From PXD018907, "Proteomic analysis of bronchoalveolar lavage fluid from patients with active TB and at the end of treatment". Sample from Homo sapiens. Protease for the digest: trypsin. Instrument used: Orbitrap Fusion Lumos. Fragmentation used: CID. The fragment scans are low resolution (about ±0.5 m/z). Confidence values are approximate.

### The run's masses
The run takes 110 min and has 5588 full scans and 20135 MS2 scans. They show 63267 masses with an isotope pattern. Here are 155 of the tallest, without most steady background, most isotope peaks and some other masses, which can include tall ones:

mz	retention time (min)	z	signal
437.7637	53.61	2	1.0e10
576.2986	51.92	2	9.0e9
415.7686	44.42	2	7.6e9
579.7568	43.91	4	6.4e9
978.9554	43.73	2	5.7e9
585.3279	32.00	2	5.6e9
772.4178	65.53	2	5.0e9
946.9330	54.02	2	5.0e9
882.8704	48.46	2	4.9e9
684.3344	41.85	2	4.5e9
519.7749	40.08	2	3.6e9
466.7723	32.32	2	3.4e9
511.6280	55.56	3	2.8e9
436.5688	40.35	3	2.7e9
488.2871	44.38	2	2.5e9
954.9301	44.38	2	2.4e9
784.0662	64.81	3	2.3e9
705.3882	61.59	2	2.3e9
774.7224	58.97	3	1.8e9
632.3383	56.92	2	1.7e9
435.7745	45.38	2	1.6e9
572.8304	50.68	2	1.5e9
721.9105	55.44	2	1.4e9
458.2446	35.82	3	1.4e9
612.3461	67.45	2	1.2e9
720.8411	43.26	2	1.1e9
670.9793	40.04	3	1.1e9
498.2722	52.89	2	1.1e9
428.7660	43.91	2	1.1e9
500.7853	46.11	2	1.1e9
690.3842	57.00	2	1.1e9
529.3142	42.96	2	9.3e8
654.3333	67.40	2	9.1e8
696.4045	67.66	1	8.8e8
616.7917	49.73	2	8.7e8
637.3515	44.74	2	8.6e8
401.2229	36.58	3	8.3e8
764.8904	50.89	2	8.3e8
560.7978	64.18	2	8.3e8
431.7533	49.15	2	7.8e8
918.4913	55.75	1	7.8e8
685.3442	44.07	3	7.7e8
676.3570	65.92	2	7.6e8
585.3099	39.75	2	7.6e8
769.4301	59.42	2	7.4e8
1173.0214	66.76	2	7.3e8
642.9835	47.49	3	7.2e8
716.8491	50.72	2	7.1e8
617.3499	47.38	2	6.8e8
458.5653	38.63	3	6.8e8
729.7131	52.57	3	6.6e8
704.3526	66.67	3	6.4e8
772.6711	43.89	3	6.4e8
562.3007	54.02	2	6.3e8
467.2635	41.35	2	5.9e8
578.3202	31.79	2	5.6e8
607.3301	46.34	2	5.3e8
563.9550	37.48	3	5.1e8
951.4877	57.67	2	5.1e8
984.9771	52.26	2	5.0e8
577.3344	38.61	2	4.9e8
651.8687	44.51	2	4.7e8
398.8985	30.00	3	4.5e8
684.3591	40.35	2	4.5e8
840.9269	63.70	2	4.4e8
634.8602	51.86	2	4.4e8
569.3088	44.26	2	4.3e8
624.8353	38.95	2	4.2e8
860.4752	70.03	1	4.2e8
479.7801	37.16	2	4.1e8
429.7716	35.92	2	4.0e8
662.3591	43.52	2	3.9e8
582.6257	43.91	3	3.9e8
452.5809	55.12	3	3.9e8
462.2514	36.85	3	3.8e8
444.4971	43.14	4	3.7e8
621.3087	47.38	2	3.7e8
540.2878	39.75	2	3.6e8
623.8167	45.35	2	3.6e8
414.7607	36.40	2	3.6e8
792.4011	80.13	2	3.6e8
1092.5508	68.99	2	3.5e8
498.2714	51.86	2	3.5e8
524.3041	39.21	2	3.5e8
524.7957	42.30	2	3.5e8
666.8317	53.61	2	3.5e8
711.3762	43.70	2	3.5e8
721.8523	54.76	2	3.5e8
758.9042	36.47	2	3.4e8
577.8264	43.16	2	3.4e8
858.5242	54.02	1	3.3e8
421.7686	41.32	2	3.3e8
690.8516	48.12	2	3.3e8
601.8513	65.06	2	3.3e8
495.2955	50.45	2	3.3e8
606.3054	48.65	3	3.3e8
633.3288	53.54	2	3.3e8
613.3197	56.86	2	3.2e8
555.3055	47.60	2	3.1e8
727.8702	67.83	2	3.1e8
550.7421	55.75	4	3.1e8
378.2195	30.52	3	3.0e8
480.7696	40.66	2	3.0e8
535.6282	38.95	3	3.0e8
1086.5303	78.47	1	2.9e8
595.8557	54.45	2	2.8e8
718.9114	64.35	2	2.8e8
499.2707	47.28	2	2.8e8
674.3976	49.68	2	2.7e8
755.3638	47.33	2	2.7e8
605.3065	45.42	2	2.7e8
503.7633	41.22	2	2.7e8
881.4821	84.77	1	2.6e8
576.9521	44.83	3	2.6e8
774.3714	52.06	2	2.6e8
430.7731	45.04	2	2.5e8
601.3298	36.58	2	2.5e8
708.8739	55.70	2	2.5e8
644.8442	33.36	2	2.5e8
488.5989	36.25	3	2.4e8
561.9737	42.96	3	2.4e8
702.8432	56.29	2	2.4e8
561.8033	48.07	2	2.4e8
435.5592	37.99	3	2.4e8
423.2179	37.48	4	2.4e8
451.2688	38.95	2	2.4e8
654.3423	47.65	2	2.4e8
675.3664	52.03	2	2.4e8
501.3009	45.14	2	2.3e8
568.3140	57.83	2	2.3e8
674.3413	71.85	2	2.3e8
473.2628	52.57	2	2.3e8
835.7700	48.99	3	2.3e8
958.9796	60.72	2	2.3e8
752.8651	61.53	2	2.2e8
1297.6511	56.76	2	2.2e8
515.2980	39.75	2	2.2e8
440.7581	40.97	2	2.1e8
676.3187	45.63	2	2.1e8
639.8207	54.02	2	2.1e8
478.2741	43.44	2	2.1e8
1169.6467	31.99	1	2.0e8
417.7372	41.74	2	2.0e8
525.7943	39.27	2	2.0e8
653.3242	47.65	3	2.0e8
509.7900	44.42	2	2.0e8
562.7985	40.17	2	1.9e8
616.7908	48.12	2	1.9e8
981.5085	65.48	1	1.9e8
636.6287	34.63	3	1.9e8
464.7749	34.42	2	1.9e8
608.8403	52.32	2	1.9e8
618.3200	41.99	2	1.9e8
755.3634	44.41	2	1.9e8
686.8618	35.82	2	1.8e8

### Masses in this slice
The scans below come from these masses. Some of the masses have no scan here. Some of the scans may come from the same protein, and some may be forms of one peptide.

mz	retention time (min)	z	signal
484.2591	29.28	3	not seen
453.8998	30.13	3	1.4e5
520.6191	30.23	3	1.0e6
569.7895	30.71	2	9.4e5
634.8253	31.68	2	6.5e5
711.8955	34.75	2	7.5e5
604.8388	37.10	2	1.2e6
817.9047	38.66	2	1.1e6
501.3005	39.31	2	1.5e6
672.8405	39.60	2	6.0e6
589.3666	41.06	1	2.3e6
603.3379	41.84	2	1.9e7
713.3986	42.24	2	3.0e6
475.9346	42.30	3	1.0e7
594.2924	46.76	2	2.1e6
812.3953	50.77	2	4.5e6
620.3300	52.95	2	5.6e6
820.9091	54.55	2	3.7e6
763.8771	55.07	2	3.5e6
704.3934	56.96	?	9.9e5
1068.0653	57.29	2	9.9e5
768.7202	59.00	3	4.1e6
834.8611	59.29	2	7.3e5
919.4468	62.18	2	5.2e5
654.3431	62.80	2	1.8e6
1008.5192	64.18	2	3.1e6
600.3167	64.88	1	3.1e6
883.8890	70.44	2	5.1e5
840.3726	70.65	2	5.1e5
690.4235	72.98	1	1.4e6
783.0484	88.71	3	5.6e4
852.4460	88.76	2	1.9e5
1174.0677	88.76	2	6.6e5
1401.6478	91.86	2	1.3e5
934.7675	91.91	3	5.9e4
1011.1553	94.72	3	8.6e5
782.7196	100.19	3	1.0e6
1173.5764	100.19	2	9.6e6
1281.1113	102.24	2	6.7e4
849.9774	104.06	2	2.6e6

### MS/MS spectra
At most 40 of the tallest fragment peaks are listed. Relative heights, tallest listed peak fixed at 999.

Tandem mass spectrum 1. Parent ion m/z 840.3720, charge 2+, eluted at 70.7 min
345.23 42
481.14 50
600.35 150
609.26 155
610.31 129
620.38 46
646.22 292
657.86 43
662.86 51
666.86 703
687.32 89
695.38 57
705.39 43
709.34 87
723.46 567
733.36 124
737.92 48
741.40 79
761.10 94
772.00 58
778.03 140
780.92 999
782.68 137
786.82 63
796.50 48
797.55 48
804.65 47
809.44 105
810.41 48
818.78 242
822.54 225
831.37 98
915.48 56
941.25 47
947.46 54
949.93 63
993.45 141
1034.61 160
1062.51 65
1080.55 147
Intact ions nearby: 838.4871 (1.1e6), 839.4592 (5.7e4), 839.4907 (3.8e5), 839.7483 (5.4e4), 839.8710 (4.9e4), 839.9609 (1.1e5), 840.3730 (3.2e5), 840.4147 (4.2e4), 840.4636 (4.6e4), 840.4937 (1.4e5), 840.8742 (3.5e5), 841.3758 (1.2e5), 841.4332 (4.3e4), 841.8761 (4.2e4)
Interpreted peaks: [(600.35, "y5"), (687.32, "y6"), (947.46, "y8"), (1034.61, "y9"), (345.23, "b1"), (646.22, "b3"), (733.36, "b4"), (993.45, "b6"), (1080.55, "b7"), (609.26, "b8(2+)"), (666.86, "b9(2+)"), (723.46, "b10(2+)"), (780.92, "b11(2+)"), (1062.51, "b7-18"), (705.39, "a4"), (831.37, "precursor-18(2+)")]
Proposed sequence: (+229.16)-DWDSPYSHDLDT (confidence 0.99)
Protein: 5'-3' exonuclease PLD3 (PLD3, Q8IV08)

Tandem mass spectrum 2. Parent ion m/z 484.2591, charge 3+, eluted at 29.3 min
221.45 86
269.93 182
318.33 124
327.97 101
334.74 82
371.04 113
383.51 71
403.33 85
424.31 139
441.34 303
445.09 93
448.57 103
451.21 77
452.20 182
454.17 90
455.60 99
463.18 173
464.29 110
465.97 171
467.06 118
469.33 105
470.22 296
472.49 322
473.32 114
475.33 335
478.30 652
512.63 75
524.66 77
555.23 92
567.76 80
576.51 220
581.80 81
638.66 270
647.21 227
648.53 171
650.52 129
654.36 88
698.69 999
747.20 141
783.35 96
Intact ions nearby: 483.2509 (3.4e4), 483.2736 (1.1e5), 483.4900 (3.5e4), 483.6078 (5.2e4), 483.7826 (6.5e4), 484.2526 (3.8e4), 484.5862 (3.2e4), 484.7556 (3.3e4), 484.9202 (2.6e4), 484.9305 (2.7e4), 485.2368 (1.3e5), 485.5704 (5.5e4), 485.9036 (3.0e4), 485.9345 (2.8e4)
Interpreted peaks: [(441.34, "y4"), (654.36, "y6"), (783.35, "y7"), (555.23, "b3"), (424.31, "b2-18"), (650.52, "b4-18"), (478.30, "precursor-18(3+)")]
Proposed sequence: (+229.16)-VLLIENVASLU (confidence 0.45) / something else (confidence 0.55)
Protein: Glutathione peroxidase 1 (GPX1, P07203), if the peptide is right

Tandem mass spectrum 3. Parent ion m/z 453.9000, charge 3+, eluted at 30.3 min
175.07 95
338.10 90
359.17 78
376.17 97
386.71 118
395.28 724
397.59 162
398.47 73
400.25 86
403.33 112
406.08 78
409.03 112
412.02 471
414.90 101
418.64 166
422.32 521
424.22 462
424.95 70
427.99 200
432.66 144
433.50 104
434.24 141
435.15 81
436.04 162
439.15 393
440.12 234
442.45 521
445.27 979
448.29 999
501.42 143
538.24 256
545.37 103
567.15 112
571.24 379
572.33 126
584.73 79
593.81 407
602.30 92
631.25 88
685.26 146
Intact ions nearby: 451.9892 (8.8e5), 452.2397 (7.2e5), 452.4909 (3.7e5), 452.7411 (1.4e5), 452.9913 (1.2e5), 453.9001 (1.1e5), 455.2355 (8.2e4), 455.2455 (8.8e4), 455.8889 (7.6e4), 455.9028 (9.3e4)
Interpreted peaks: [(175.07, "y1"), (439.15, "y3"), (538.24, "y4"), (338.10, "y5(2+)"), (395.28, "y6(2+)"), (501.42, "y8(2+)"), (359.17, "b1"), (571.24, "b3"), (685.26, "b4"), (412.02, "b5(2+)"), (572.33, "b3 M+1")]
Proposed sequence: (+229.16)-EPDNHVYTR (confidence 0.98)
Protein: Glutathione hydrolase 1 proenzyme (GGT1, P19440) (or a close relative)

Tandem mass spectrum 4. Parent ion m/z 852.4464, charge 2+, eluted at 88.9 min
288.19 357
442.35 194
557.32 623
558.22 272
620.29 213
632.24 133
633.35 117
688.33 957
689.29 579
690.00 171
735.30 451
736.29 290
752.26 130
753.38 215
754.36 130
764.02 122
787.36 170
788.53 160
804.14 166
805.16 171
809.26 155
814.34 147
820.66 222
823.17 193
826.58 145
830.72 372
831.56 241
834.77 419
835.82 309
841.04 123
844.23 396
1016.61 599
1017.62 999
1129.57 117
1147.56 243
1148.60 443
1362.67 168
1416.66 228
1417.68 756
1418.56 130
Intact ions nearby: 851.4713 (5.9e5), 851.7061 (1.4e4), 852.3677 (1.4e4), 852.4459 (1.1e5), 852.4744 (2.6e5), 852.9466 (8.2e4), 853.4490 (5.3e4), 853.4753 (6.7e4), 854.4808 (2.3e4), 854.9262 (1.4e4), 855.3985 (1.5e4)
Interpreted peaks: [(288.19, "y2"), (688.33, "y6"), (1147.56, "y10"), (632.24, "y11(2+)"), (442.35, "b2"), (557.32, "b3"), (787.36, "b5"), (1416.66, "b11"), (1129.57, "y10-18"), (1016.61, "y9 or b7"), (558.22, "b3 M+1")]
Proposed sequence: (+229.16)-LVDMVNDGVEDLR (confidence 0.99)
Protein: Glutathione S-transferase P (GSTP1, P09211)

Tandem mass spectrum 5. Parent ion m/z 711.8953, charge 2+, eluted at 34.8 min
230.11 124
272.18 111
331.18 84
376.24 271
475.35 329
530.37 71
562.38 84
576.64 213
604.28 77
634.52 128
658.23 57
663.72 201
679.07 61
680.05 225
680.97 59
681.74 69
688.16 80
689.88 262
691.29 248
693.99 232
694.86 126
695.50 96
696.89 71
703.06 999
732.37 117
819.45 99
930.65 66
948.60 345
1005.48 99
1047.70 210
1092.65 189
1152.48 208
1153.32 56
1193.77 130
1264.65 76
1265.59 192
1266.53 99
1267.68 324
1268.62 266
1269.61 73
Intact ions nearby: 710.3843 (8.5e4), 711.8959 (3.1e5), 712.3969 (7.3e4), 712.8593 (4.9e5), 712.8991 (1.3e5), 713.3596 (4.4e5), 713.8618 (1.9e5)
Interpreted peaks: [(376.24, "y1"), (604.28, "y3"), (732.37, "y4"), (948.60, "y6"), (1005.48, "y7"), (1092.65, "y8"), (331.18, "b1"), (562.38, "b4"), (691.29, "b5"), (819.45, "b6"), (1047.70, "b8"), (475.35, "y2 or b3"), (703.06, "precursor-18(2+)")]
Proposed sequence: (+229.16)-TSGSEQEVK(+229.16) (confidence 0.99)
Protein: CMRF35-like molecule 1 (CD300LF, Q8TDQ1)

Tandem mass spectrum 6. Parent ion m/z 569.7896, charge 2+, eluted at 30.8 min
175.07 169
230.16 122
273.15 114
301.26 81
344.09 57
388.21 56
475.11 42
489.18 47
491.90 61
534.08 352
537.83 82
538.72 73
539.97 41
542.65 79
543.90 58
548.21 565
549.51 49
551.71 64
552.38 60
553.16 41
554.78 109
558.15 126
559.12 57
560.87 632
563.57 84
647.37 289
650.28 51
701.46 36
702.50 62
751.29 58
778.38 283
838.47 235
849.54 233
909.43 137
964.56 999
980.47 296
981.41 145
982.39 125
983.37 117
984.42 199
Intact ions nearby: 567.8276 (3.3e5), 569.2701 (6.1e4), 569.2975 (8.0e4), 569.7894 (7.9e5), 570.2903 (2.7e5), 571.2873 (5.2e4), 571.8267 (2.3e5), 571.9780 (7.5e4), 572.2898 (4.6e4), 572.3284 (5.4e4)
Interpreted peaks: [(175.07, "y1"), (650.28, "y6"), (751.29, "y7"), (838.47, "y8"), (301.26, "b1"), (388.21, "b2"), (647.37, "b5"), (778.38, "b6"), (849.54, "b7"), (964.56, "b8"), (560.87, "precursor-18(2+)")]
Proposed sequence: (+229.16)-ASTSAMADR (confidence 0.99)
Protein: Cathepsin Z (CTSZ, Q9UBR2)

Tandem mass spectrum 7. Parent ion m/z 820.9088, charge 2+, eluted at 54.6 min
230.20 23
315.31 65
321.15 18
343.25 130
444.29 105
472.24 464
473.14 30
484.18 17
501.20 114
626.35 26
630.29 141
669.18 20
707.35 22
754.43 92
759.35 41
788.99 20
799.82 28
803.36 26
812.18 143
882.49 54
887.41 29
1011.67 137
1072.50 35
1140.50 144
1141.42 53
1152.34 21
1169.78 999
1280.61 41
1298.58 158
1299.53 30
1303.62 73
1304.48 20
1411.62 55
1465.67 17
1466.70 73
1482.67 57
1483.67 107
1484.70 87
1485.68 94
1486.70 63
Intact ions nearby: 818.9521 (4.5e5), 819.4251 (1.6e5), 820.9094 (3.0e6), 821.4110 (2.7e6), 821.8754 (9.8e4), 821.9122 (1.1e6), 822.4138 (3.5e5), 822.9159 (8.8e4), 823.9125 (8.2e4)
Interpreted peaks: [(501.20, "y3"), (630.29, "y4"), (759.35, "y5"), (887.41, "y6"), (1072.50, "y8"), (1298.58, "y10"), (343.25, "b1"), (472.24, "b2"), (626.35, "b4"), (754.43, "b5"), (882.49, "b6"), (1011.67, "b7"), (1140.50, "b8"), (1303.62, "b9"), (1466.70, "b10"), (321.15, "y2-17"), (484.18, "y3-17"), (1280.61, "y10-18"), (315.31, "a1"), (444.29, "a2"), (812.18, "precursor-18(2+)"), (473.14, "b2 M+1"), (1141.42, "b8 M+1"), (1299.53, "y10 M+1"), (1304.48, "b9 M+1")]
Proposed sequence: (+229.16)-LEPGQQEEYYR (confidence 0.99)
Protein: Phosphatidylcholine-sterol acyltransferase (LCAT, P04180)

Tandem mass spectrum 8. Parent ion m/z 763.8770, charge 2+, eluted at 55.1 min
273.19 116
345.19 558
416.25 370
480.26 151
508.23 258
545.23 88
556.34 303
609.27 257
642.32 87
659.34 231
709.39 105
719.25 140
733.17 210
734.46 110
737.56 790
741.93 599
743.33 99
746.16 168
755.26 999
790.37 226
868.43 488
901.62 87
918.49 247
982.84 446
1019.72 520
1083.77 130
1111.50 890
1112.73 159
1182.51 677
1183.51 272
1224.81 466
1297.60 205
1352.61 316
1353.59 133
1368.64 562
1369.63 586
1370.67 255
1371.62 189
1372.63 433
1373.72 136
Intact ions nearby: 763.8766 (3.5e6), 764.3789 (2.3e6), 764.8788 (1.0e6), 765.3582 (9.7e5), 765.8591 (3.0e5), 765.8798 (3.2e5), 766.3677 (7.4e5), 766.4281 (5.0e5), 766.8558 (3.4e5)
Interpreted peaks: [(416.25, "y3"), (545.23, "y4"), (659.34, "y5"), (790.37, "y6"), (918.49, "y7"), (1182.51, "y9"), (345.19, "b1"), (508.23, "b2"), (609.27, "b3"), (737.56, "b4"), (868.43, "b5"), (1111.50, "b7"), (1352.61, "b9"), (642.32, "y5-17"), (719.25, "b4-18"), (480.26, "a2"), (709.39, "a4"), (755.26, "precursor-18(2+)"), (1183.51, "y9 M+1"), (1353.59, "b9 M+1")]
Proposed sequence: (+229.16)-DYTQMNELQR (confidence 0.99)
Protein: Glutathione peroxidase 1 (GPX1, P07203)

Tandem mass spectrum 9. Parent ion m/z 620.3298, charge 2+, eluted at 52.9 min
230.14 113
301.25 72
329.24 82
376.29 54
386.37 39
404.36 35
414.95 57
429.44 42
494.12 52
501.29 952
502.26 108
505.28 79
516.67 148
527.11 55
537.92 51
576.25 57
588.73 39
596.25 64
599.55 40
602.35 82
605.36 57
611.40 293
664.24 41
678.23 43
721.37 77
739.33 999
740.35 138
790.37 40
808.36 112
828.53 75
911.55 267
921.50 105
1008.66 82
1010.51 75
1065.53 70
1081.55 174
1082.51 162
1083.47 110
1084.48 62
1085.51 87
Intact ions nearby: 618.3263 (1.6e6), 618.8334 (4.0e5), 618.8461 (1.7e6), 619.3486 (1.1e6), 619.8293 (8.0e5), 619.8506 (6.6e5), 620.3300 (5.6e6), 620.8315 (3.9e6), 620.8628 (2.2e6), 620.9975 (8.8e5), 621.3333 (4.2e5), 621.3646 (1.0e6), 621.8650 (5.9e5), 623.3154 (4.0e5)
Interpreted peaks: [(576.25, "y6"), (739.33, "y7"), (911.55, "y9"), (329.24, "b1"), (386.37, "b2"), (501.29, "b3"), (664.24, "b4"), (808.36, "b6"), (921.50, "b7"), (1008.66, "b8"), (1065.53, "b9"), (790.37, "b6-18"), (611.40, "precursor-18(2+)"), (740.35, "y7 M+1")]
Proposed sequence: (+229.16)-VGDYGSLSGR (confidence 0.99)
Protein: Cathepsin Z (CTSZ, Q9UBR2)

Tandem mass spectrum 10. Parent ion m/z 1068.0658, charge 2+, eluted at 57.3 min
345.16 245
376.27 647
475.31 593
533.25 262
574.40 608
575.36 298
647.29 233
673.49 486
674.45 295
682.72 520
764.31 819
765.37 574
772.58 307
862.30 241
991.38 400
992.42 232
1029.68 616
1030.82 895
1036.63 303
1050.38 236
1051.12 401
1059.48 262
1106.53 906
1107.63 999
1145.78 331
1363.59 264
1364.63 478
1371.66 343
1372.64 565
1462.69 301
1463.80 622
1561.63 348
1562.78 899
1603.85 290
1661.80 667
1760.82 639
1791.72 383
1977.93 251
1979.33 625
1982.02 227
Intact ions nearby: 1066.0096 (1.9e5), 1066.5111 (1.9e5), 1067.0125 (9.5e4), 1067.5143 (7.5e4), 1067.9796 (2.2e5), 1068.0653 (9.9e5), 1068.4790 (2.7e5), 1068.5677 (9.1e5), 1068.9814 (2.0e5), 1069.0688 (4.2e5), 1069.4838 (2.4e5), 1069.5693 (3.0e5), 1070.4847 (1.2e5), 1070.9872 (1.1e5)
Interpreted peaks: [(475.31, "y2"), (574.40, "y3"), (673.49, "y4"), (772.58, "y5"), (1029.68, "y7"), (533.25, "b3"), (647.29, "b4"), (862.30, "b6"), (991.38, "b7"), (1106.53, "b8"), (1363.59, "b10"), (1462.69, "b11"), (1561.63, "b12"), (376.27, "y1 or a2"), (575.36, "y3 M+1"), (992.42, "b7 M+1")]
Proposed sequence: (+229.16)-SSENSQEDQEVVVVK(+229.16) (confidence 0.99)
Protein: Rho GTPase-activating protein 18 (ARHGAP18, Q8N392)

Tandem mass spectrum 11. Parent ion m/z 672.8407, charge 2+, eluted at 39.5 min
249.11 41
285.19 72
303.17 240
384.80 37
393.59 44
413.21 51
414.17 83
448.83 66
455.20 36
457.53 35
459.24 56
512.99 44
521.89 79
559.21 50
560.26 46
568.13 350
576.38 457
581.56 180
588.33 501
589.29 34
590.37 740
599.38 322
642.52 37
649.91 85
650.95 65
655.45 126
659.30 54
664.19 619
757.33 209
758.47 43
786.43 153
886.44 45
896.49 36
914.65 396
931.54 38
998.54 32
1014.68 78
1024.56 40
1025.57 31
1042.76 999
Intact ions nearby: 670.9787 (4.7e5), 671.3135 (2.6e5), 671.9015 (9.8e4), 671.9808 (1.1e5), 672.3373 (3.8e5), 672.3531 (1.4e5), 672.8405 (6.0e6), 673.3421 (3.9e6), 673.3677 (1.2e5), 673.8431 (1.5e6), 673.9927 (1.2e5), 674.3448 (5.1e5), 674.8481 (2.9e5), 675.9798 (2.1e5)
Interpreted peaks: [(303.17, "y2"), (559.21, "y4"), (757.33, "y6"), (886.44, "y7"), (459.24, "b2"), (588.33, "b3"), (786.43, "b5"), (914.65, "b6"), (590.37, "b8(2+)"), (285.19, "y2-18"), (413.21, "y3-18"), (414.17, "y3-17"), (896.49, "b6-18"), (1024.56, "b7-18"), (664.19, "precursor-18(2+)"), (589.29, "b3 M+1")]
Proposed sequence: (+229.16)-TQEPTQQHF (confidence 0.99)
Protein: Myeloblastin (PRTN3, P24158)

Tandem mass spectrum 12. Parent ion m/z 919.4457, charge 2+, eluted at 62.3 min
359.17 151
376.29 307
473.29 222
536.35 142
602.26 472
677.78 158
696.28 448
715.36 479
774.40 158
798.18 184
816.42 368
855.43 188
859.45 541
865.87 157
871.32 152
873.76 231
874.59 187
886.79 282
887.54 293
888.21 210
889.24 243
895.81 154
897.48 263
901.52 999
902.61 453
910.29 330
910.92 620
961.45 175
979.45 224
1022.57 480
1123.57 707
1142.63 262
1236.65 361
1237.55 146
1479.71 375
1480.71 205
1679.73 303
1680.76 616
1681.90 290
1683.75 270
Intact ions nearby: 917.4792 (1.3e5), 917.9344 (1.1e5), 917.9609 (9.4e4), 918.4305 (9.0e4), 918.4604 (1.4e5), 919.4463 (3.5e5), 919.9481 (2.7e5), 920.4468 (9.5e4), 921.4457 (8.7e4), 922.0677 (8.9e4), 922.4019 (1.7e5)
Interpreted peaks: [(376.29, "y1"), (536.35, "y2"), (696.28, "y3"), (859.45, "y4"), (1022.57, "y5"), (1123.57, "y6"), (1236.65, "y7"), (1479.71, "y9"), (359.17, "b1"), (473.29, "b2"), (602.26, "b3"), (715.36, "b4"), (816.42, "b5"), (979.45, "b6"), (1142.63, "b7"), (961.45, "b6-18"), (910.92, "precursor-18(2+)"), (1237.55, "y7 M+1"), (1480.71, "y9 M+1")]
Proposed sequence: (+229.16)-ENELTYYC(+57.02)C(+57.02)K(+229.16) (confidence 0.99)
Protein: CD59 glycoprotein (CD59, P13987)

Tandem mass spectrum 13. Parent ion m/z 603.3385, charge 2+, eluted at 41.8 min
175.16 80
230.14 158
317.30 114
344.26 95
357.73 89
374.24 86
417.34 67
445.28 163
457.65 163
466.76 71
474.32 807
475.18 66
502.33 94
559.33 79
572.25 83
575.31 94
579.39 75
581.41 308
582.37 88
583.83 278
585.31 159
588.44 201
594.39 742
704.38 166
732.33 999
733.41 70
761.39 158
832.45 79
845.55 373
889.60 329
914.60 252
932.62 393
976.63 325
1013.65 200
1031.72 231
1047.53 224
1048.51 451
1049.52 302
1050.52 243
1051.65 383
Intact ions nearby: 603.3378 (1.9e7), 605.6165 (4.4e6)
Interpreted peaks: [(175.16, "y1"), (474.32, "y4"), (704.38, "y6"), (761.39, "y7"), (832.45, "y8"), (889.60, "y9"), (317.30, "b1"), (374.24, "b2"), (445.28, "b3"), (502.33, "b4"), (732.33, "b6"), (845.55, "b7"), (932.62, "b8"), (1031.72, "b9"), (914.60, "b8-18"), (1013.65, "b9-18"), (417.34, "a3"), (575.31, "a5"), (585.31, "b5-18 or y5-18"), (594.39, "precursor-18(2+)"), (475.18, "y4 M+1"), (733.41, "b6 M+1")]
Proposed sequence: (+229.16)-SGAGTELSVR (confidence 0.99)
Protein: Tyrosine-protein phosphatase non-receptor type substrate 1 (SIRPA, P78324) (or a close relative)

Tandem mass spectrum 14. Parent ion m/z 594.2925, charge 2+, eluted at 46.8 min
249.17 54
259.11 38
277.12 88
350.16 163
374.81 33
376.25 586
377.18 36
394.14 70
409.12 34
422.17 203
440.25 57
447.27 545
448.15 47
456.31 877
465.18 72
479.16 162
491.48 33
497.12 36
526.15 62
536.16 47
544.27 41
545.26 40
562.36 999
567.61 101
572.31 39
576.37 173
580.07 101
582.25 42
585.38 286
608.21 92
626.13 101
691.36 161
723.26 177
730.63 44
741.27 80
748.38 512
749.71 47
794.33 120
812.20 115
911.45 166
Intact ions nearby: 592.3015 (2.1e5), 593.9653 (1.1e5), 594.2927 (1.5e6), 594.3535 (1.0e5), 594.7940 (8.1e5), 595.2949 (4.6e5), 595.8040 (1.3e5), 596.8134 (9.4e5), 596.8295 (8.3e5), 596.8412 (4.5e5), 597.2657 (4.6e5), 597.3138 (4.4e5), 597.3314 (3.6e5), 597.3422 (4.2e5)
Interpreted peaks: [(376.25, "y1"), (447.27, "y2"), (562.36, "y3"), (691.36, "y4"), (748.38, "y5"), (374.81, "y5(2+)"), (911.45, "y6"), (456.31, "y6(2+)"), (277.12, "b2"), (440.25, "b3"), (497.12, "b4"), (626.13, "b5"), (741.27, "b6"), (812.20, "b7"), (544.27, "y3-18"), (259.11, "b2-18"), (422.17, "b3-18"), (479.16, "b4-18"), (608.21, "b5-18"), (723.26, "b6-18"), (794.33, "b7-18"), (249.17, "a2"), (585.38, "precursor-18(2+)"), (377.18, "y1 M+1"), (448.15, "y2 M+1")]
Proposed sequence: EFYGEDAK(+229.16) (confidence 0.99)
Protein: Aldehyde dehydrogenase, dimeric NADP-preferring (ALDH3A1, P30838)

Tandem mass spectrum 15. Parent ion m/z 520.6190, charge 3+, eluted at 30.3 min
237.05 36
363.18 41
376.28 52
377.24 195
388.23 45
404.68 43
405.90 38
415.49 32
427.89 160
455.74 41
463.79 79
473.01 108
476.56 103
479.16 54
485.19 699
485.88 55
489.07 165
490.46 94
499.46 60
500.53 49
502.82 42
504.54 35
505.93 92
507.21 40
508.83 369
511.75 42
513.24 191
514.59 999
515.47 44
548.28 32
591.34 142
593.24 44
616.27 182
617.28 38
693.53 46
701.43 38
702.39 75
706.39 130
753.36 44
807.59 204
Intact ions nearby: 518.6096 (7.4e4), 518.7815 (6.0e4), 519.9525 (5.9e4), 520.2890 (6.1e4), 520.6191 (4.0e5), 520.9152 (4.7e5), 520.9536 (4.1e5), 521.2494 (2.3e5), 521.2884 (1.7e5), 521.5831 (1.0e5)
Interpreted peaks: [(376.28, "y1"), (490.46, "y2"), (591.34, "y3"), (706.39, "y4"), (473.01, "y6(2+)"), (388.23, "b2"), (616.27, "b4"), (753.36, "b5"), (377.24, "b5(2+)"), (427.89, "b6(2+)"), (485.19, "b7(2+)"), (463.79, "y6-18(2+)"), (513.24, "y7-18(2+)"), (514.59, "precursor-18(3+)"), (617.28, "b4 M+1")]
Proposed sequence: (+229.16)-GTEVHTDTNK(+229.16) (confidence 0.99)
Protein: Chloride intracellular channel protein 1 (CLIC1, O00299)

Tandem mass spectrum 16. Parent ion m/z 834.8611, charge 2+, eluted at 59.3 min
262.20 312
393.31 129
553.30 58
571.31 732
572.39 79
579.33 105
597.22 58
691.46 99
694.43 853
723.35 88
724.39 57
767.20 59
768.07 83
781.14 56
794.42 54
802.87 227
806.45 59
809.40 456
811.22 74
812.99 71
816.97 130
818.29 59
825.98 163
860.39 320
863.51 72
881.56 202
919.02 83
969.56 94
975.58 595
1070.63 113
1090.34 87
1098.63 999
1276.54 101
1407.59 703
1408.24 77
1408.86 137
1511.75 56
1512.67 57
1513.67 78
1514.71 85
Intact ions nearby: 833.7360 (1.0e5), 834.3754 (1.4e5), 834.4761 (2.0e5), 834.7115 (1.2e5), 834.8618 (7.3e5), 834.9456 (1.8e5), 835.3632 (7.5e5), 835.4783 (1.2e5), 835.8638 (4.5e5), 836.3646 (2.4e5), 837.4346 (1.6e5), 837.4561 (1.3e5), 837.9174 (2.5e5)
Interpreted peaks: [(262.20, "y2"), (571.31, "y5"), (860.39, "y7"), (975.58, "y8"), (1090.34, "y9"), (1276.54, "y10"), (393.31, "b1"), (579.33, "b2"), (694.43, "b3"), (809.40, "b4"), (969.56, "b5"), (1098.63, "b6"), (1407.59, "b9"), (553.30, "y5-18"), (825.98, "precursor-18(2+)"), (572.39, "y5 M+1")]
Proposed sequence: (+229.16)-YWN(+0.98)DC(+57.02)EPPDSR (confidence 0.99)
Protein: Histidine-rich glycoprotein (HRG, P04196)

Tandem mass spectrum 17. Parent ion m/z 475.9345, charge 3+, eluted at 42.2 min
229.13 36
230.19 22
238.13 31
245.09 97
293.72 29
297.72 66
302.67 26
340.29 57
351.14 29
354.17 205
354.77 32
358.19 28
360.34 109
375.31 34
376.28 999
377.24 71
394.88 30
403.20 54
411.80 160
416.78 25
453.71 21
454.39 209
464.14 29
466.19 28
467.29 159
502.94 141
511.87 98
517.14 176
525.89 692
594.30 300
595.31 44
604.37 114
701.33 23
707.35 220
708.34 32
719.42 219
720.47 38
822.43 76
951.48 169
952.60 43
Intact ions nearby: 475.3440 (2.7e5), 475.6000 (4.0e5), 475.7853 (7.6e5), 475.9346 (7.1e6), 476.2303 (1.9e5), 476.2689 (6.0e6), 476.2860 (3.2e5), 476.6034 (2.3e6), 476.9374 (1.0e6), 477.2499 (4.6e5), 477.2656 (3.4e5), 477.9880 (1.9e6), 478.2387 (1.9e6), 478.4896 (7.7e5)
Interpreted peaks: [(376.28, "y1"), (238.13, "y2(2+)"), (604.37, "y3"), (302.67, "y3(2+)"), (719.42, "y4"), (360.34, "y4(2+)"), (416.78, "y5(2+)"), (466.19, "b4"), (297.72, "b5(2+)"), (707.35, "b6"), (354.17, "b6(2+)"), (822.43, "b7"), (411.80, "b7(2+)"), (951.48, "b8"), (525.89, "b9(2+)"), (358.19, "y1-18"), (701.33, "y4-18"), (467.29, "b8-18(2+)"), (594.30, "b5 or y8(2+)"), (377.24, "y1 M+1"), (708.34, "b6 M+1"), (720.47, "y4 M+1"), (952.60, "b8 M+1")]
Proposed sequence: HTLNQIDEVK(+229.16) (confidence 0.99)
Protein: Alpha-2-HS-glycoprotein (AHSG, P02765)

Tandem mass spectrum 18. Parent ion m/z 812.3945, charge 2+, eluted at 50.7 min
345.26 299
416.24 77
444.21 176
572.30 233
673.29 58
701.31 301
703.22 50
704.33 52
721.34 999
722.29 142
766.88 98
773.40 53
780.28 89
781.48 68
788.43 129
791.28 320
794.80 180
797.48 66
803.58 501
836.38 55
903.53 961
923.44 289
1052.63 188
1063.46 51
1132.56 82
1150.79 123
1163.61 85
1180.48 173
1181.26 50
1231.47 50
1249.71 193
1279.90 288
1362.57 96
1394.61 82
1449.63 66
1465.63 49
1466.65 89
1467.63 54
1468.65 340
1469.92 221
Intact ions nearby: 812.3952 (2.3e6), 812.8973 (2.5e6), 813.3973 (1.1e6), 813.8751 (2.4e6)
Interpreted peaks: [(721.34, "y6"), (836.38, "y7"), (923.44, "y8"), (1052.63, "y9"), (1180.48, "y10"), (1279.90, "y11"), (345.26, "b1"), (444.21, "b2"), (572.30, "b3"), (701.31, "b4"), (788.43, "b5"), (903.53, "b6"), (1063.46, "b7"), (1249.71, "b9"), (1362.57, "b10"), (1449.63, "b11"), (703.22, "y6-18"), (704.33, "y6-17"), (1163.61, "y10-17"), (1132.56, "b8-18"), (1231.47, "b9-18"), (416.24, "a2"), (673.29, "a4"), (803.58, "precursor-18(2+)"), (722.29, "y6 M+1")]
Proposed sequence: (+229.16)-DVQESDC(+57.02)SVLSR (confidence 0.99)
Protein: Histidine-rich glycoprotein (HRG, P04196)

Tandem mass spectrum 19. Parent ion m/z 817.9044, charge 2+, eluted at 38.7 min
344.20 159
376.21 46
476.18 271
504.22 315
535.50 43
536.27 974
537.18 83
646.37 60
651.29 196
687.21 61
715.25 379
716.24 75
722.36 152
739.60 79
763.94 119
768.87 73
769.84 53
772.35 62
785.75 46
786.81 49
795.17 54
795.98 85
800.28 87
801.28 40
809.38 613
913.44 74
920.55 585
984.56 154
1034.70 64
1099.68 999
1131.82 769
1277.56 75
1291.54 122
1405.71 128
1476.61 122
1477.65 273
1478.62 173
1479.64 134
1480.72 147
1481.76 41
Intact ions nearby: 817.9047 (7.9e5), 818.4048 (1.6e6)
Interpreted peaks: [(376.21, "y1"), (536.27, "y2"), (651.29, "y3"), (722.36, "y4"), (920.55, "y6"), (1291.54, "y9"), (646.37, "y9(2+)"), (344.20, "b1"), (504.22, "b2"), (715.25, "b4"), (913.44, "b6"), (984.56, "b7"), (1099.68, "b8"), (476.18, "a2"), (687.21, "a4"), (537.18, "y2 M+1"), (716.24, "b4 M+1")]
Proposed sequence: (+229.16)-NC(+57.02)PNPTADC(+57.02)K(+229.16) (confidence 0.99)
Protein: CD59 glycoprotein (CD59, P13987)

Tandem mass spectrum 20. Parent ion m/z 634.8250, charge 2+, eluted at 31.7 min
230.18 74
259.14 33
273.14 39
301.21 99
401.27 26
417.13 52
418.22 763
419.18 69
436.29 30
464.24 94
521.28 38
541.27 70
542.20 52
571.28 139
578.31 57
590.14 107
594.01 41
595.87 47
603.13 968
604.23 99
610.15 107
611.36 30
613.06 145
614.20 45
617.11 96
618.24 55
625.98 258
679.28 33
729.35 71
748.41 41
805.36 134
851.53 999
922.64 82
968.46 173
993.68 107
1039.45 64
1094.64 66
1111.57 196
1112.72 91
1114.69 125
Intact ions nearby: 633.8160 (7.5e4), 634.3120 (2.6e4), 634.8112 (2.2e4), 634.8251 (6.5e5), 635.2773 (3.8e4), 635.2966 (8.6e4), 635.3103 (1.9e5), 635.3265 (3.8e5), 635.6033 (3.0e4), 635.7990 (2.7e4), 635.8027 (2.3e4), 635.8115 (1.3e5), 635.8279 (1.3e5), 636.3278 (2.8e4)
Interpreted peaks: [(418.22, "y4"), (590.14, "y6"), (748.41, "y8"), (805.36, "y9"), (968.46, "y10"), (301.21, "b1"), (464.24, "b2"), (521.28, "b3"), (578.31, "b4"), (679.28, "b5"), (851.53, "b7"), (922.64, "b8"), (993.68, "b9"), (1094.64, "b10"), (259.14, "y2-17"), (401.27, "y4-17"), (273.14, "a1"), (436.29, "a2"), (625.98, "precursor-18(2+)"), (419.18, "y4 M+1")]
Proposed sequence: (+229.16)-AYGGTGDAATR (confidence 0.99)
Protein: Aldehyde dehydrogenase, dimeric NADP-preferring (ALDH3A1, P30838)

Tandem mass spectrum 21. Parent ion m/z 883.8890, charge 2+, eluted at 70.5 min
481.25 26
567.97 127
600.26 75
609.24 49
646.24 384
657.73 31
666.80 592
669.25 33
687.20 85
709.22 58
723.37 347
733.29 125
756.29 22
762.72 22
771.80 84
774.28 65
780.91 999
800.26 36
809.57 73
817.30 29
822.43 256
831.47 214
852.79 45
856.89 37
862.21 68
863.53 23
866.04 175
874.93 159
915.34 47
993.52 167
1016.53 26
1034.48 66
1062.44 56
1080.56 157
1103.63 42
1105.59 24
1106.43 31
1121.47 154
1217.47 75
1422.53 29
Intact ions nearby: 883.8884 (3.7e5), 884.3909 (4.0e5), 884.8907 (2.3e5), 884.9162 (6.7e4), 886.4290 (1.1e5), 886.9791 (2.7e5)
Against scan 1, the neutral mass is about 87.03 Da heavier. The peaks in common include that scan's b3, b4, b6, b7, b9(2+), b10(2+) and b11(2+). Shifted by that mass: scan 1's y5 to 687.20 (y6 here), y6 to 774.28 (y7 here), y8 to 1034.48 (y9 here), y9 to 1121.47 (y10 here).
Interpreted peaks: [(687.20, "y6"), (774.28, "y7"), (1034.48, "y9"), (1121.47, "y10"), (1422.53, "y12"), (646.24, "b3"), (733.29, "b4"), (993.52, "b6"), (1080.56, "b7"), (1217.47, "b8"), (666.80, "b9(2+)"), (723.37, "b10(2+)"), (780.91, "b11(2+)"), (831.47, "b12(2+)"), (669.25, "y6-18"), (756.29, "y7-18"), (1016.53, "y9-18"), (1062.44, "b7-18"), (771.80, "b11-18(2+)"), (822.43, "b12-18(2+)"), (874.93, "precursor-18(2+)")]
Proposed sequence: (+229.16)-DWDSPYSHDLDTS (confidence 0.99)
Protein: 5'-3' exonuclease PLD3 (PLD3, Q8IV08)

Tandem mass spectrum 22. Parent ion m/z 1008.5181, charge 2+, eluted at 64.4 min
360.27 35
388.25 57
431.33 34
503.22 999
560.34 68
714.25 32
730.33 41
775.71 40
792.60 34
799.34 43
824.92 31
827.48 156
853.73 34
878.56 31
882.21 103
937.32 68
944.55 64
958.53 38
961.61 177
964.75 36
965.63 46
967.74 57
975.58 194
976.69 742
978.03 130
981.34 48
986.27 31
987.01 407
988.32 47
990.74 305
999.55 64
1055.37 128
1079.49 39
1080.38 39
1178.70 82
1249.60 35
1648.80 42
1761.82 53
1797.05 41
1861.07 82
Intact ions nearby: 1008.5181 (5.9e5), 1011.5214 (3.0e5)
Interpreted peaks: [(878.56, "b6"), (965.63, "b7"), (1079.49, "b9"), (1178.70, "b10"), (1249.60, "b11"), (1648.80, "b15"), (1761.82, "b16"), (1861.07, "b17"), (999.55, "precursor-18(2+)")]
Proposed sequence: (+229.16)-M(+15.99)IAETSSGGVAANDVIVH (confidence 0.90)
Protein: Aldehyde dehydrogenase, dimeric NADP-preferring (ALDH3A1, P30838)

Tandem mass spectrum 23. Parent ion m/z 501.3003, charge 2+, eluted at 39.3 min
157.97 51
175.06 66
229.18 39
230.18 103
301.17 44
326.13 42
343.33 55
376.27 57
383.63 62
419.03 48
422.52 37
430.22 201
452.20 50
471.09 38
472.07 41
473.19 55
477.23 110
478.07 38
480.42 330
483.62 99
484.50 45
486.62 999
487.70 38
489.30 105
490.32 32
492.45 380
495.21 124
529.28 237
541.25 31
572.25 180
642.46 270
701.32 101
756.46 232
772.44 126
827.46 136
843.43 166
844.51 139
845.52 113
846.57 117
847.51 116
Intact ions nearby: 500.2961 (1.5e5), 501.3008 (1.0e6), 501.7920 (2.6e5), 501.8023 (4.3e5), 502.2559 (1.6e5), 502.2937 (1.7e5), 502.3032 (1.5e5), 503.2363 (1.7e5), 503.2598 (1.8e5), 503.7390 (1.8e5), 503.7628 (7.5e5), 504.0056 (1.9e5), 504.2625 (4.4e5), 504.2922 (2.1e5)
Interpreted peaks: [(175.06, "y1"), (473.19, "y4"), (572.25, "y5"), (701.32, "y6"), (301.17, "b1"), (430.22, "b2"), (529.28, "b3"), (642.46, "b4"), (756.46, "b5"), (827.46, "b6"), (157.97, "y1-17"), (229.18, "y2-17"), (492.45, "precursor-18(2+)")]
Proposed sequence: (+229.16)-AEVINAR (confidence 0.99)
Protein: Glutathione hydrolase 1 proenzyme (GGT1, P19440) (or a close relative)

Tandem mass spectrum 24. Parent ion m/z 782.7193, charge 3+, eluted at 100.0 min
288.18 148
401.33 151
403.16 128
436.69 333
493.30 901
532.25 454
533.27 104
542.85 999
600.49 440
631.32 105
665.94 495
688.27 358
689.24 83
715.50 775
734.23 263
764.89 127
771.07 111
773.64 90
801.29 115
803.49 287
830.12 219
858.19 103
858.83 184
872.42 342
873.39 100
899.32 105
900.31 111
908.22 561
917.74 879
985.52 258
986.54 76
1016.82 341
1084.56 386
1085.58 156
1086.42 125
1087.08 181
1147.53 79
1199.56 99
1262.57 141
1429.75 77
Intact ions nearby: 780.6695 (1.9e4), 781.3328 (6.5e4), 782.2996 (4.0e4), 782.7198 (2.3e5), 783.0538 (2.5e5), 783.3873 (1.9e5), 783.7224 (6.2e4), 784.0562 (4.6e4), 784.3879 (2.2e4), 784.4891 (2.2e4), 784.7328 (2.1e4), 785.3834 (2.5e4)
Compared with scan 4, the neutral mass is about 642.26 Da heavier. Shared peaks include that scan's y2, y6 and y10. Shifted by that mass: scan 4's b2 to 1084.56 (b8 here), b3 to 1199.56 (b9 here), b5 to 1429.75 (b11 here).
Interpreted peaks: [(288.18, "y2"), (403.16, "y3"), (532.25, "y4"), (631.32, "y5"), (688.27, "y6"), (803.49, "y7"), (1147.53, "y10"), (1262.57, "y11"), (773.64, "y14(2+)"), (801.29, "b5"), (401.33, "b5(2+)"), (872.42, "b6"), (436.69, "b6(2+)"), (985.52, "b7"), (493.30, "b7(2+)"), (1084.56, "b8"), (542.85, "b8(2+)"), (1199.56, "b9"), (600.49, "b9(2+)"), (665.94, "b10(2+)"), (1429.75, "b11"), (715.50, "b11(2+)"), (830.12, "b13(2+)"), (858.83, "b14(2+)"), (908.22, "b15(2+)"), (900.31, "y8-17"), (899.32, "y8-18 or b15-18(2+)"), (533.27, "y4 M+1"), (689.24, "y6 M+1"), (986.54, "b7 M+1"), (1085.58, "b8 M+1")]
Proposed sequence: (+229.16)-DQQEAALVDMVNDGVEDLR (confidence 0.99)
Protein: Glutathione S-transferase P (GSTP1, P09211)

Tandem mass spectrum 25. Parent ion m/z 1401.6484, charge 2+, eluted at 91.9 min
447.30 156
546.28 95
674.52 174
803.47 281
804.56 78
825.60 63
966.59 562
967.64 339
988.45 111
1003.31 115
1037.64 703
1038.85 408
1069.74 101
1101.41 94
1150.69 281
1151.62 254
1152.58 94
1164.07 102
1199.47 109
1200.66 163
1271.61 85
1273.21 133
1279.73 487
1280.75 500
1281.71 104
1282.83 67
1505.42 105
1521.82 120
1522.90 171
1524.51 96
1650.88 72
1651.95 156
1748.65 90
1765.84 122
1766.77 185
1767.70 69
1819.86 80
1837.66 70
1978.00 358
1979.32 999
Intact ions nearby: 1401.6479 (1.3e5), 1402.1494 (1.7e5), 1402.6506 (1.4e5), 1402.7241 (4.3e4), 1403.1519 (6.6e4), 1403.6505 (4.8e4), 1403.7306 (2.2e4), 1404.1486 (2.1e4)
Interpreted peaks: [(447.30, "y2"), (674.52, "y4"), (803.47, "y5"), (966.59, "y6"), (1037.64, "y7"), (1150.69, "y8"), (1279.73, "y9"), (1521.82, "y11"), (1650.88, "y12"), (1765.84, "y13"), (1978.00, "y15"), (1069.74, "y16(2+)"), (1199.47, "y19(2+)"), (546.28, "b5-18"), (804.56, "y5 M+1"), (967.64, "y6 M+1"), (1151.62, "y8 M+1")]
Proposed sequence: EEFASTC(+57.02)PDDEEIELAYEQVAK(+229.16) (confidence 0.99)
Protein: Chloride intracellular channel protein 1 (CLIC1, O00299)

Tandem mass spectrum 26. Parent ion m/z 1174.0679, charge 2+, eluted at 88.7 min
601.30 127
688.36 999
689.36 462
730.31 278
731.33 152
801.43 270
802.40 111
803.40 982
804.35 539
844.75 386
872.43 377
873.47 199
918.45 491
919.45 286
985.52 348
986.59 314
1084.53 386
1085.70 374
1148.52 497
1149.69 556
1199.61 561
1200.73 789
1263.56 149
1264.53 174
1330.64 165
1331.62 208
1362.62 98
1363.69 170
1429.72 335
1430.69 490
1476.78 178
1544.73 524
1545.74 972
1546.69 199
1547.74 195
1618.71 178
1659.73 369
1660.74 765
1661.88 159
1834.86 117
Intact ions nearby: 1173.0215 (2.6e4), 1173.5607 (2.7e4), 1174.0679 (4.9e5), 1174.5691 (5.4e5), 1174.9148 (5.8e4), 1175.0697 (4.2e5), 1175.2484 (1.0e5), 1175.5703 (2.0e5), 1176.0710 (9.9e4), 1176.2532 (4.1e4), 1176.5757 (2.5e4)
Relative to scan 24, the neutral mass is about 0.99 Da heavier. Recurring here: that scan's b5, b6, b7, b8, b9, b11, y6 and y7.
Interpreted peaks: [(688.36, "y6"), (803.40, "y7"), (918.45, "y8"), (1148.52, "y10"), (1263.56, "y11"), (1362.62, "y12"), (1546.69, "y14"), (601.30, "b3"), (730.31, "b4"), (801.43, "b5"), (872.43, "b6"), (985.52, "b7"), (1084.53, "b8"), (1199.61, "b9"), (1330.64, "b10"), (1429.72, "b11"), (1544.73, "b12"), (1659.73, "b13"), (689.36, "y6 M+1"), (731.33, "b4 M+1"), (802.40, "b5 M+1"), (804.35, "y7 M+1"), (873.47, "b6 M+1"), (919.45, "y8 M+1"), (1547.74, "y14 M+1")]
Proposed sequence: (+229.16)-DQQEAALVDMVN(+0.98)DGVEDLR (confidence 0.99)
Protein: Glutathione S-transferase P (GSTP1, P09211)

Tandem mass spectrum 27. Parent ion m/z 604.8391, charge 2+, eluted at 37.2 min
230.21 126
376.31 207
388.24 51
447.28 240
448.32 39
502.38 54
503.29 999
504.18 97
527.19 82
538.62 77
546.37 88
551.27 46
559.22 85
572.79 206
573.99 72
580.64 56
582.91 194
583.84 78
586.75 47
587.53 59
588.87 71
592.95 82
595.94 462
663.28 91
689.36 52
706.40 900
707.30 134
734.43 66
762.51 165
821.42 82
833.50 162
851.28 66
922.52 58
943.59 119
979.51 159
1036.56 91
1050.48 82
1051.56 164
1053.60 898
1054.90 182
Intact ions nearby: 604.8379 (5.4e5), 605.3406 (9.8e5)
Interpreted peaks: [(376.31, "y1"), (447.28, "y2"), (546.37, "y3"), (706.40, "y4"), (821.42, "y5"), (922.52, "y6"), (388.24, "b2"), (503.29, "b3"), (663.28, "b4"), (833.50, "b6"), (689.36, "y4-17"), (734.43, "a5"), (595.94, "precursor-18(2+)"), (448.32, "y2 M+1"), (504.18, "b3 M+1"), (707.30, "y4 M+1")]
Proposed sequence: (+229.16)-GTDC(+57.02)VAK(+229.16) (confidence 0.99)
Protein: Alpha-2-HS-glycoprotein (AHSG, P02765)

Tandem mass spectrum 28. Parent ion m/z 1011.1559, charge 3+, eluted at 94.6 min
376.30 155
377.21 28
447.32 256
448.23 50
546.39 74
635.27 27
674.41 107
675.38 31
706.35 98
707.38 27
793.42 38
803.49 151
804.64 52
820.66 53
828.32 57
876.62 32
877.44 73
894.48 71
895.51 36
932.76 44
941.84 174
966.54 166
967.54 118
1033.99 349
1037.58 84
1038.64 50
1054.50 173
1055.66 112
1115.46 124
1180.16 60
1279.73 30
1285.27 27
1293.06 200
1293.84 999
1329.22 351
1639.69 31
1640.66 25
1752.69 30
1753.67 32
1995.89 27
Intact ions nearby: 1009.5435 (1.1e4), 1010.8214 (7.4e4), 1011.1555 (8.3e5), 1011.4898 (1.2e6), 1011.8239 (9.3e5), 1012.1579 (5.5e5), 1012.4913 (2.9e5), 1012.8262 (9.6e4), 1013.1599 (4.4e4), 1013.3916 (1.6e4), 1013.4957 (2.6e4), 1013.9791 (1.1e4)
Compared with scan 25, the neutral mass is about 229.16 Da heavier. Shared peaks include that scan's y2, y4, y5, y6, y7 and y9.
Interpreted peaks: [(376.30, "y1"), (447.32, "y2"), (546.39, "y3"), (674.41, "y4"), (803.49, "y5"), (966.54, "y6"), (1037.58, "y7"), (1279.73, "y9"), (635.27, "b3"), (706.35, "b4"), (793.42, "b5"), (894.48, "b6"), (1054.50, "b7"), (1639.69, "b12"), (820.66, "b12(2+)"), (1752.69, "b13"), (941.84, "b14(2+)"), (1115.46, "b17(2+)"), (1293.06, "b20(2+)"), (377.21, "y1 M+1"), (448.23, "y2 M+1"), (675.38, "y4 M+1"), (707.38, "b4 M+1"), (804.64, "y5 M+1"), (895.51, "b6 M+1"), (967.54, "y6 M+1"), (1038.64, "y7 M+1"), (1055.66, "b7 M+1"), (1640.66, "b12 M+1"), (1753.67, "b13 M+1")]
Proposed sequence: (+229.16)-EEFASTC(+57.02)PDDEEIELAYEQVAK(+229.16) (confidence 0.99)
Protein: Chloride intracellular channel protein 1 (CLIC1, O00299)

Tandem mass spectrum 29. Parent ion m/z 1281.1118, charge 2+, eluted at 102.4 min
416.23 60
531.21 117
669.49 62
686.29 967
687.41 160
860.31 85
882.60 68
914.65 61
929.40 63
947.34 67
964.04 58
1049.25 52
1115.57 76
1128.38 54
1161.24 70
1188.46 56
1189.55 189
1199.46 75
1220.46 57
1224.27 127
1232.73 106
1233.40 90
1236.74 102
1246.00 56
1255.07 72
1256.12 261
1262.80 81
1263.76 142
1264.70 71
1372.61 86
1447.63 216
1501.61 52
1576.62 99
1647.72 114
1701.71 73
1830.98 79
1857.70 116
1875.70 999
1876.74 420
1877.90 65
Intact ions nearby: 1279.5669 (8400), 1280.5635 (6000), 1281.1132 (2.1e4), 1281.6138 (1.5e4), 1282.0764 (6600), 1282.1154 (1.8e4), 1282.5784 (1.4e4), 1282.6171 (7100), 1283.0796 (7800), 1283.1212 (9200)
Interpreted peaks: [(686.29, "y6"), (914.65, "y8"), (1372.61, "y12"), (1501.61, "y13"), (1701.71, "y15"), (1830.98, "y16"), (416.23, "b2"), (531.21, "b3"), (860.31, "b6"), (947.34, "b7"), (1189.55, "b9"), (1447.63, "b11"), (1576.62, "b12"), (1647.72, "b13"), (1875.70, "b15"), (669.49, "y6-17"), (929.40, "b7-18"), (1857.70, "b15-18"), (687.41, "y6 M+1"), (1876.74, "b15 M+1")]
Proposed sequence: (+229.16)-GEDAEESLEEEEALDPLGIMR (confidence 0.99)
Protein: HCLS1-binding protein 3 (HS1BP3, Q53T59)

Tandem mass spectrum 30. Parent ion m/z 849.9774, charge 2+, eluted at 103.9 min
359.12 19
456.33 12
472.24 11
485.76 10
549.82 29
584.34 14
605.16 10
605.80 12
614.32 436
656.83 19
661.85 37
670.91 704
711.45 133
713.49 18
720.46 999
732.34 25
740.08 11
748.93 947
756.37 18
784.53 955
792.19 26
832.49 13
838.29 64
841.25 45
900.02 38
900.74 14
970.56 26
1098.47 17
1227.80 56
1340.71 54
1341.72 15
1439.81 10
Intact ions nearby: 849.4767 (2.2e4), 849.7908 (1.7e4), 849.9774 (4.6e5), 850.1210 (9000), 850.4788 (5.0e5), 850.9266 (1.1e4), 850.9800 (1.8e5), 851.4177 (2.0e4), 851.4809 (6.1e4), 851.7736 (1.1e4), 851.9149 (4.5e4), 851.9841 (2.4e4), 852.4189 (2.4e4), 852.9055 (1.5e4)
Interpreted peaks: [(472.24, "y5"), (456.33, "b2"), (970.56, "b6"), (1227.80, "b8"), (1340.71, "b9"), (1439.81, "b10"), (711.45, "y7-18"), (1341.72, "b9 M+1")]
Proposed sequence: (+229.16)-LIQEQEQELVGAL (confidence 0.90)
Protein: Aldehyde dehydrogenase, dimeric NADP-preferring (ALDH3A1, P30838)

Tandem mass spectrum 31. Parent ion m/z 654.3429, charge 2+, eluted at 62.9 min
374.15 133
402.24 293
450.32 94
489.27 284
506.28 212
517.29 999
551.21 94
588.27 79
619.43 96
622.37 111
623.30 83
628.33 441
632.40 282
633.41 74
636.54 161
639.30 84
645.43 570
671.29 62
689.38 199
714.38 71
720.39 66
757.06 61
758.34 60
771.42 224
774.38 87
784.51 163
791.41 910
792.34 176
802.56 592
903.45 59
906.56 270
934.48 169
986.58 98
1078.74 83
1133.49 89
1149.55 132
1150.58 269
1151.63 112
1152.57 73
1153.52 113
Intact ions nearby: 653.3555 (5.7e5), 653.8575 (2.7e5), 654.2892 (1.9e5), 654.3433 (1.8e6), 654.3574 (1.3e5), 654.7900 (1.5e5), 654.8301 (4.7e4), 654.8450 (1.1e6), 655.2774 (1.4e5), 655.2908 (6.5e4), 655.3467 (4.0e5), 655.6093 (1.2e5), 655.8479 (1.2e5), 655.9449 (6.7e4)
Interpreted peaks: [(506.28, "y4"), (619.43, "y5"), (720.39, "y6"), (791.41, "y7"), (906.56, "y8"), (402.24, "b2"), (517.29, "b3"), (588.27, "b4"), (689.38, "b5"), (802.56, "b6"), (986.58, "b8"), (1133.49, "b9"), (671.29, "b5-18"), (784.51, "b6-18"), (374.15, "a2"), (489.27, "a3 or y4-17"), (774.38, "y7-17 or a6"), (645.43, "precursor-18(2+)"), (792.34, "y7 M+1")]
Proposed sequence: (+229.16)-GDDATLPSFR (confidence 0.99)
Protein: Rho GTPase-activating protein 18 (ARHGAP18, Q8N392)

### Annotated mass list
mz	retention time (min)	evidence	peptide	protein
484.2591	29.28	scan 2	(+229.16)-VLLIENVASLU (only a guess)	GPX1, if the peptide is right
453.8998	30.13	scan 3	(+229.16)-EPDNHVYTR	GGT1 (or a close relative)
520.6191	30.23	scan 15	(+229.16)-GTEVHTDTNK(+229.16)	CLIC1
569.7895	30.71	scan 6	(+229.16)-ASTSAMADR	CTSZ
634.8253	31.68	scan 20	(+229.16)-AYGGTGDAATR	ALDH3A1
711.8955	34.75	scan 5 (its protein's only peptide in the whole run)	(+229.16)-TSGSEQEVK(+229.16)	CD300LF (rests on one peptide)
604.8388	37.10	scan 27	(+229.16)-GTDC(+57.02)VAK(+229.16)	AHSG
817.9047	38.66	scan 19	(+229.16)-NC(+57.02)PNPTADC(+57.02)K(+229.16)	CD59
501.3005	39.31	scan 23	(+229.16)-AEVINAR	GGT1 (or a close relative)
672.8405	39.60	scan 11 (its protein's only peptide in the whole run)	(+229.16)-TQEPTQQHF	PRTN3 (rests on one peptide)
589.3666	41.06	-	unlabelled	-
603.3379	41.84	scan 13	(+229.16)-SGAGTELSVR	SIRPA (or a close relative)
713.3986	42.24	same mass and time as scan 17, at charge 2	HTLNQIDEVK(+229.16)	AHSG
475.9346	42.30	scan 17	HTLNQIDEVK(+229.16)	AHSG
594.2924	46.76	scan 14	EFYGEDAK(+229.16)	ALDH3A1
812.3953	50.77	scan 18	(+229.16)-DVQESDC(+57.02)SVLSR	HRG
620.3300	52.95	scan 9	(+229.16)-VGDYGSLSGR	CTSZ
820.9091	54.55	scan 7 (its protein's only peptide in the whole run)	(+229.16)-LEPGQQEEYYR	LCAT (rests on one peptide)
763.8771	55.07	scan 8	(+229.16)-DYTQMNELQR	GPX1
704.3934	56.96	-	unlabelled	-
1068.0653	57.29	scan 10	(+229.16)-SSENSQEDQEVVVVK(+229.16)	ARHGAP18
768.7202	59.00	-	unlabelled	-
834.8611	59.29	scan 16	(+229.16)-YWN(+0.98)DC(+57.02)EPPDSR	HRG
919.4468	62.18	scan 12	(+229.16)-ENELTYYC(+57.02)C(+57.02)K(+229.16)	CD59
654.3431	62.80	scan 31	(+229.16)-GDDATLPSFR	ARHGAP18
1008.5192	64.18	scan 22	(+229.16)-M(+15.99)IAETSSGGVAANDVIVH	ALDH3A1
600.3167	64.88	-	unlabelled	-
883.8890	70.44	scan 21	(+229.16)-DWDSPYSHDLDTS	PLD3
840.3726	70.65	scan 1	(+229.16)-DWDSPYSHDLDT	PLD3
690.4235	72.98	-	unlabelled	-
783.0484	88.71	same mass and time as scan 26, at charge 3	(+229.16)-DQQEAALVDMVN(+0.98)DGVEDLR	GSTP1
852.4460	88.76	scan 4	(+229.16)-LVDMVNDGVEDLR	GSTP1
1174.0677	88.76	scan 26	(+229.16)-DQQEAALVDMVN(+0.98)DGVEDLR	GSTP1
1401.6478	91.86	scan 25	EEFASTC(+57.02)PDDEEIELAYEQVAK(+229.16)	CLIC1
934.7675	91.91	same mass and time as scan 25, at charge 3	EEFASTC(+57.02)PDDEEIELAYEQVAK(+229.16)	CLIC1
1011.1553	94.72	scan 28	(+229.16)-EEFASTC(+57.02)PDDEEIELAYEQVAK(+229.16)	CLIC1
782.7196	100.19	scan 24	(+229.16)-DQQEAALVDMVNDGVEDLR	GSTP1
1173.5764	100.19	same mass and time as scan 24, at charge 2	(+229.16)-DQQEAALVDMVNDGVEDLR	GSTP1
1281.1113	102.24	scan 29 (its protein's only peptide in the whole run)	(+229.16)-GEDAEESLEEEEALDPLGIMR	HS1BP3 (rests on one peptide)
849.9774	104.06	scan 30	(+229.16)-LIQEQEQELVGAL	ALDH3A1

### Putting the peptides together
- Scans 1 and 21: 2 peptides of 5'-3' exonuclease PLD3 (PLD3, Q8IV08). These scans cover residues 467-479 of its 490 residues.
- Scans 3 and 23: 2 peptides of Glutathione hydrolase 1 proenzyme (GGT1, P19440). These scans cover residues 32-40 and 101-107 of its 569 residues. Each could also come from a close relative.
- Scans 4, 24 and 26: 2 peptides of Glutathione S-transferase P (GSTP1, P09211). These scans cover residues 83-101 of its 210 residues.
- Scans 6 and 9: 2 peptides of Cathepsin Z (CTSZ, Q9UBR2). These scans cover residues 96-104 and 190-199 of its 303 residues.
- Scans 10 and 31: 2 peptides of Rho GTPase-activating protein 18 (ARHGAP18, Q8N392). These scans cover residues 88-102 and 256-265 of its 663 residues.
- Scans 12 and 19: 2 peptides of CD59 glycoprotein (CD59, P13987). These scans cover residues 30-39 and 81-90 of its 128 residues.
- Scans 14, 20, 22 and 30: 4 peptides of Aldehyde dehydrogenase, dimeric NADP-preferring (ALDH3A1, P30838). These scans cover residues 36-48, 270-277, 304-314 and 377-394 of its 453 residues.
- Scans 15, 25 and 28: 2 peptides of Chloride intracellular channel protein 1 (CLIC1, O00299). These scans cover residues 70-79 and 217-238 of its 241 residues.
- Scans 16 and 18: 2 peptides of Histidine-rich glycoprotein (HRG, P04196). These scans cover residues 72-83 and 85-95 of its 525 residues.
- Scans 17 and 27: 2 peptides of Alpha-2-HS-glycoprotein (AHSG, P02765). These scans cover residues 58-67 and 205-211 of its 367 residues.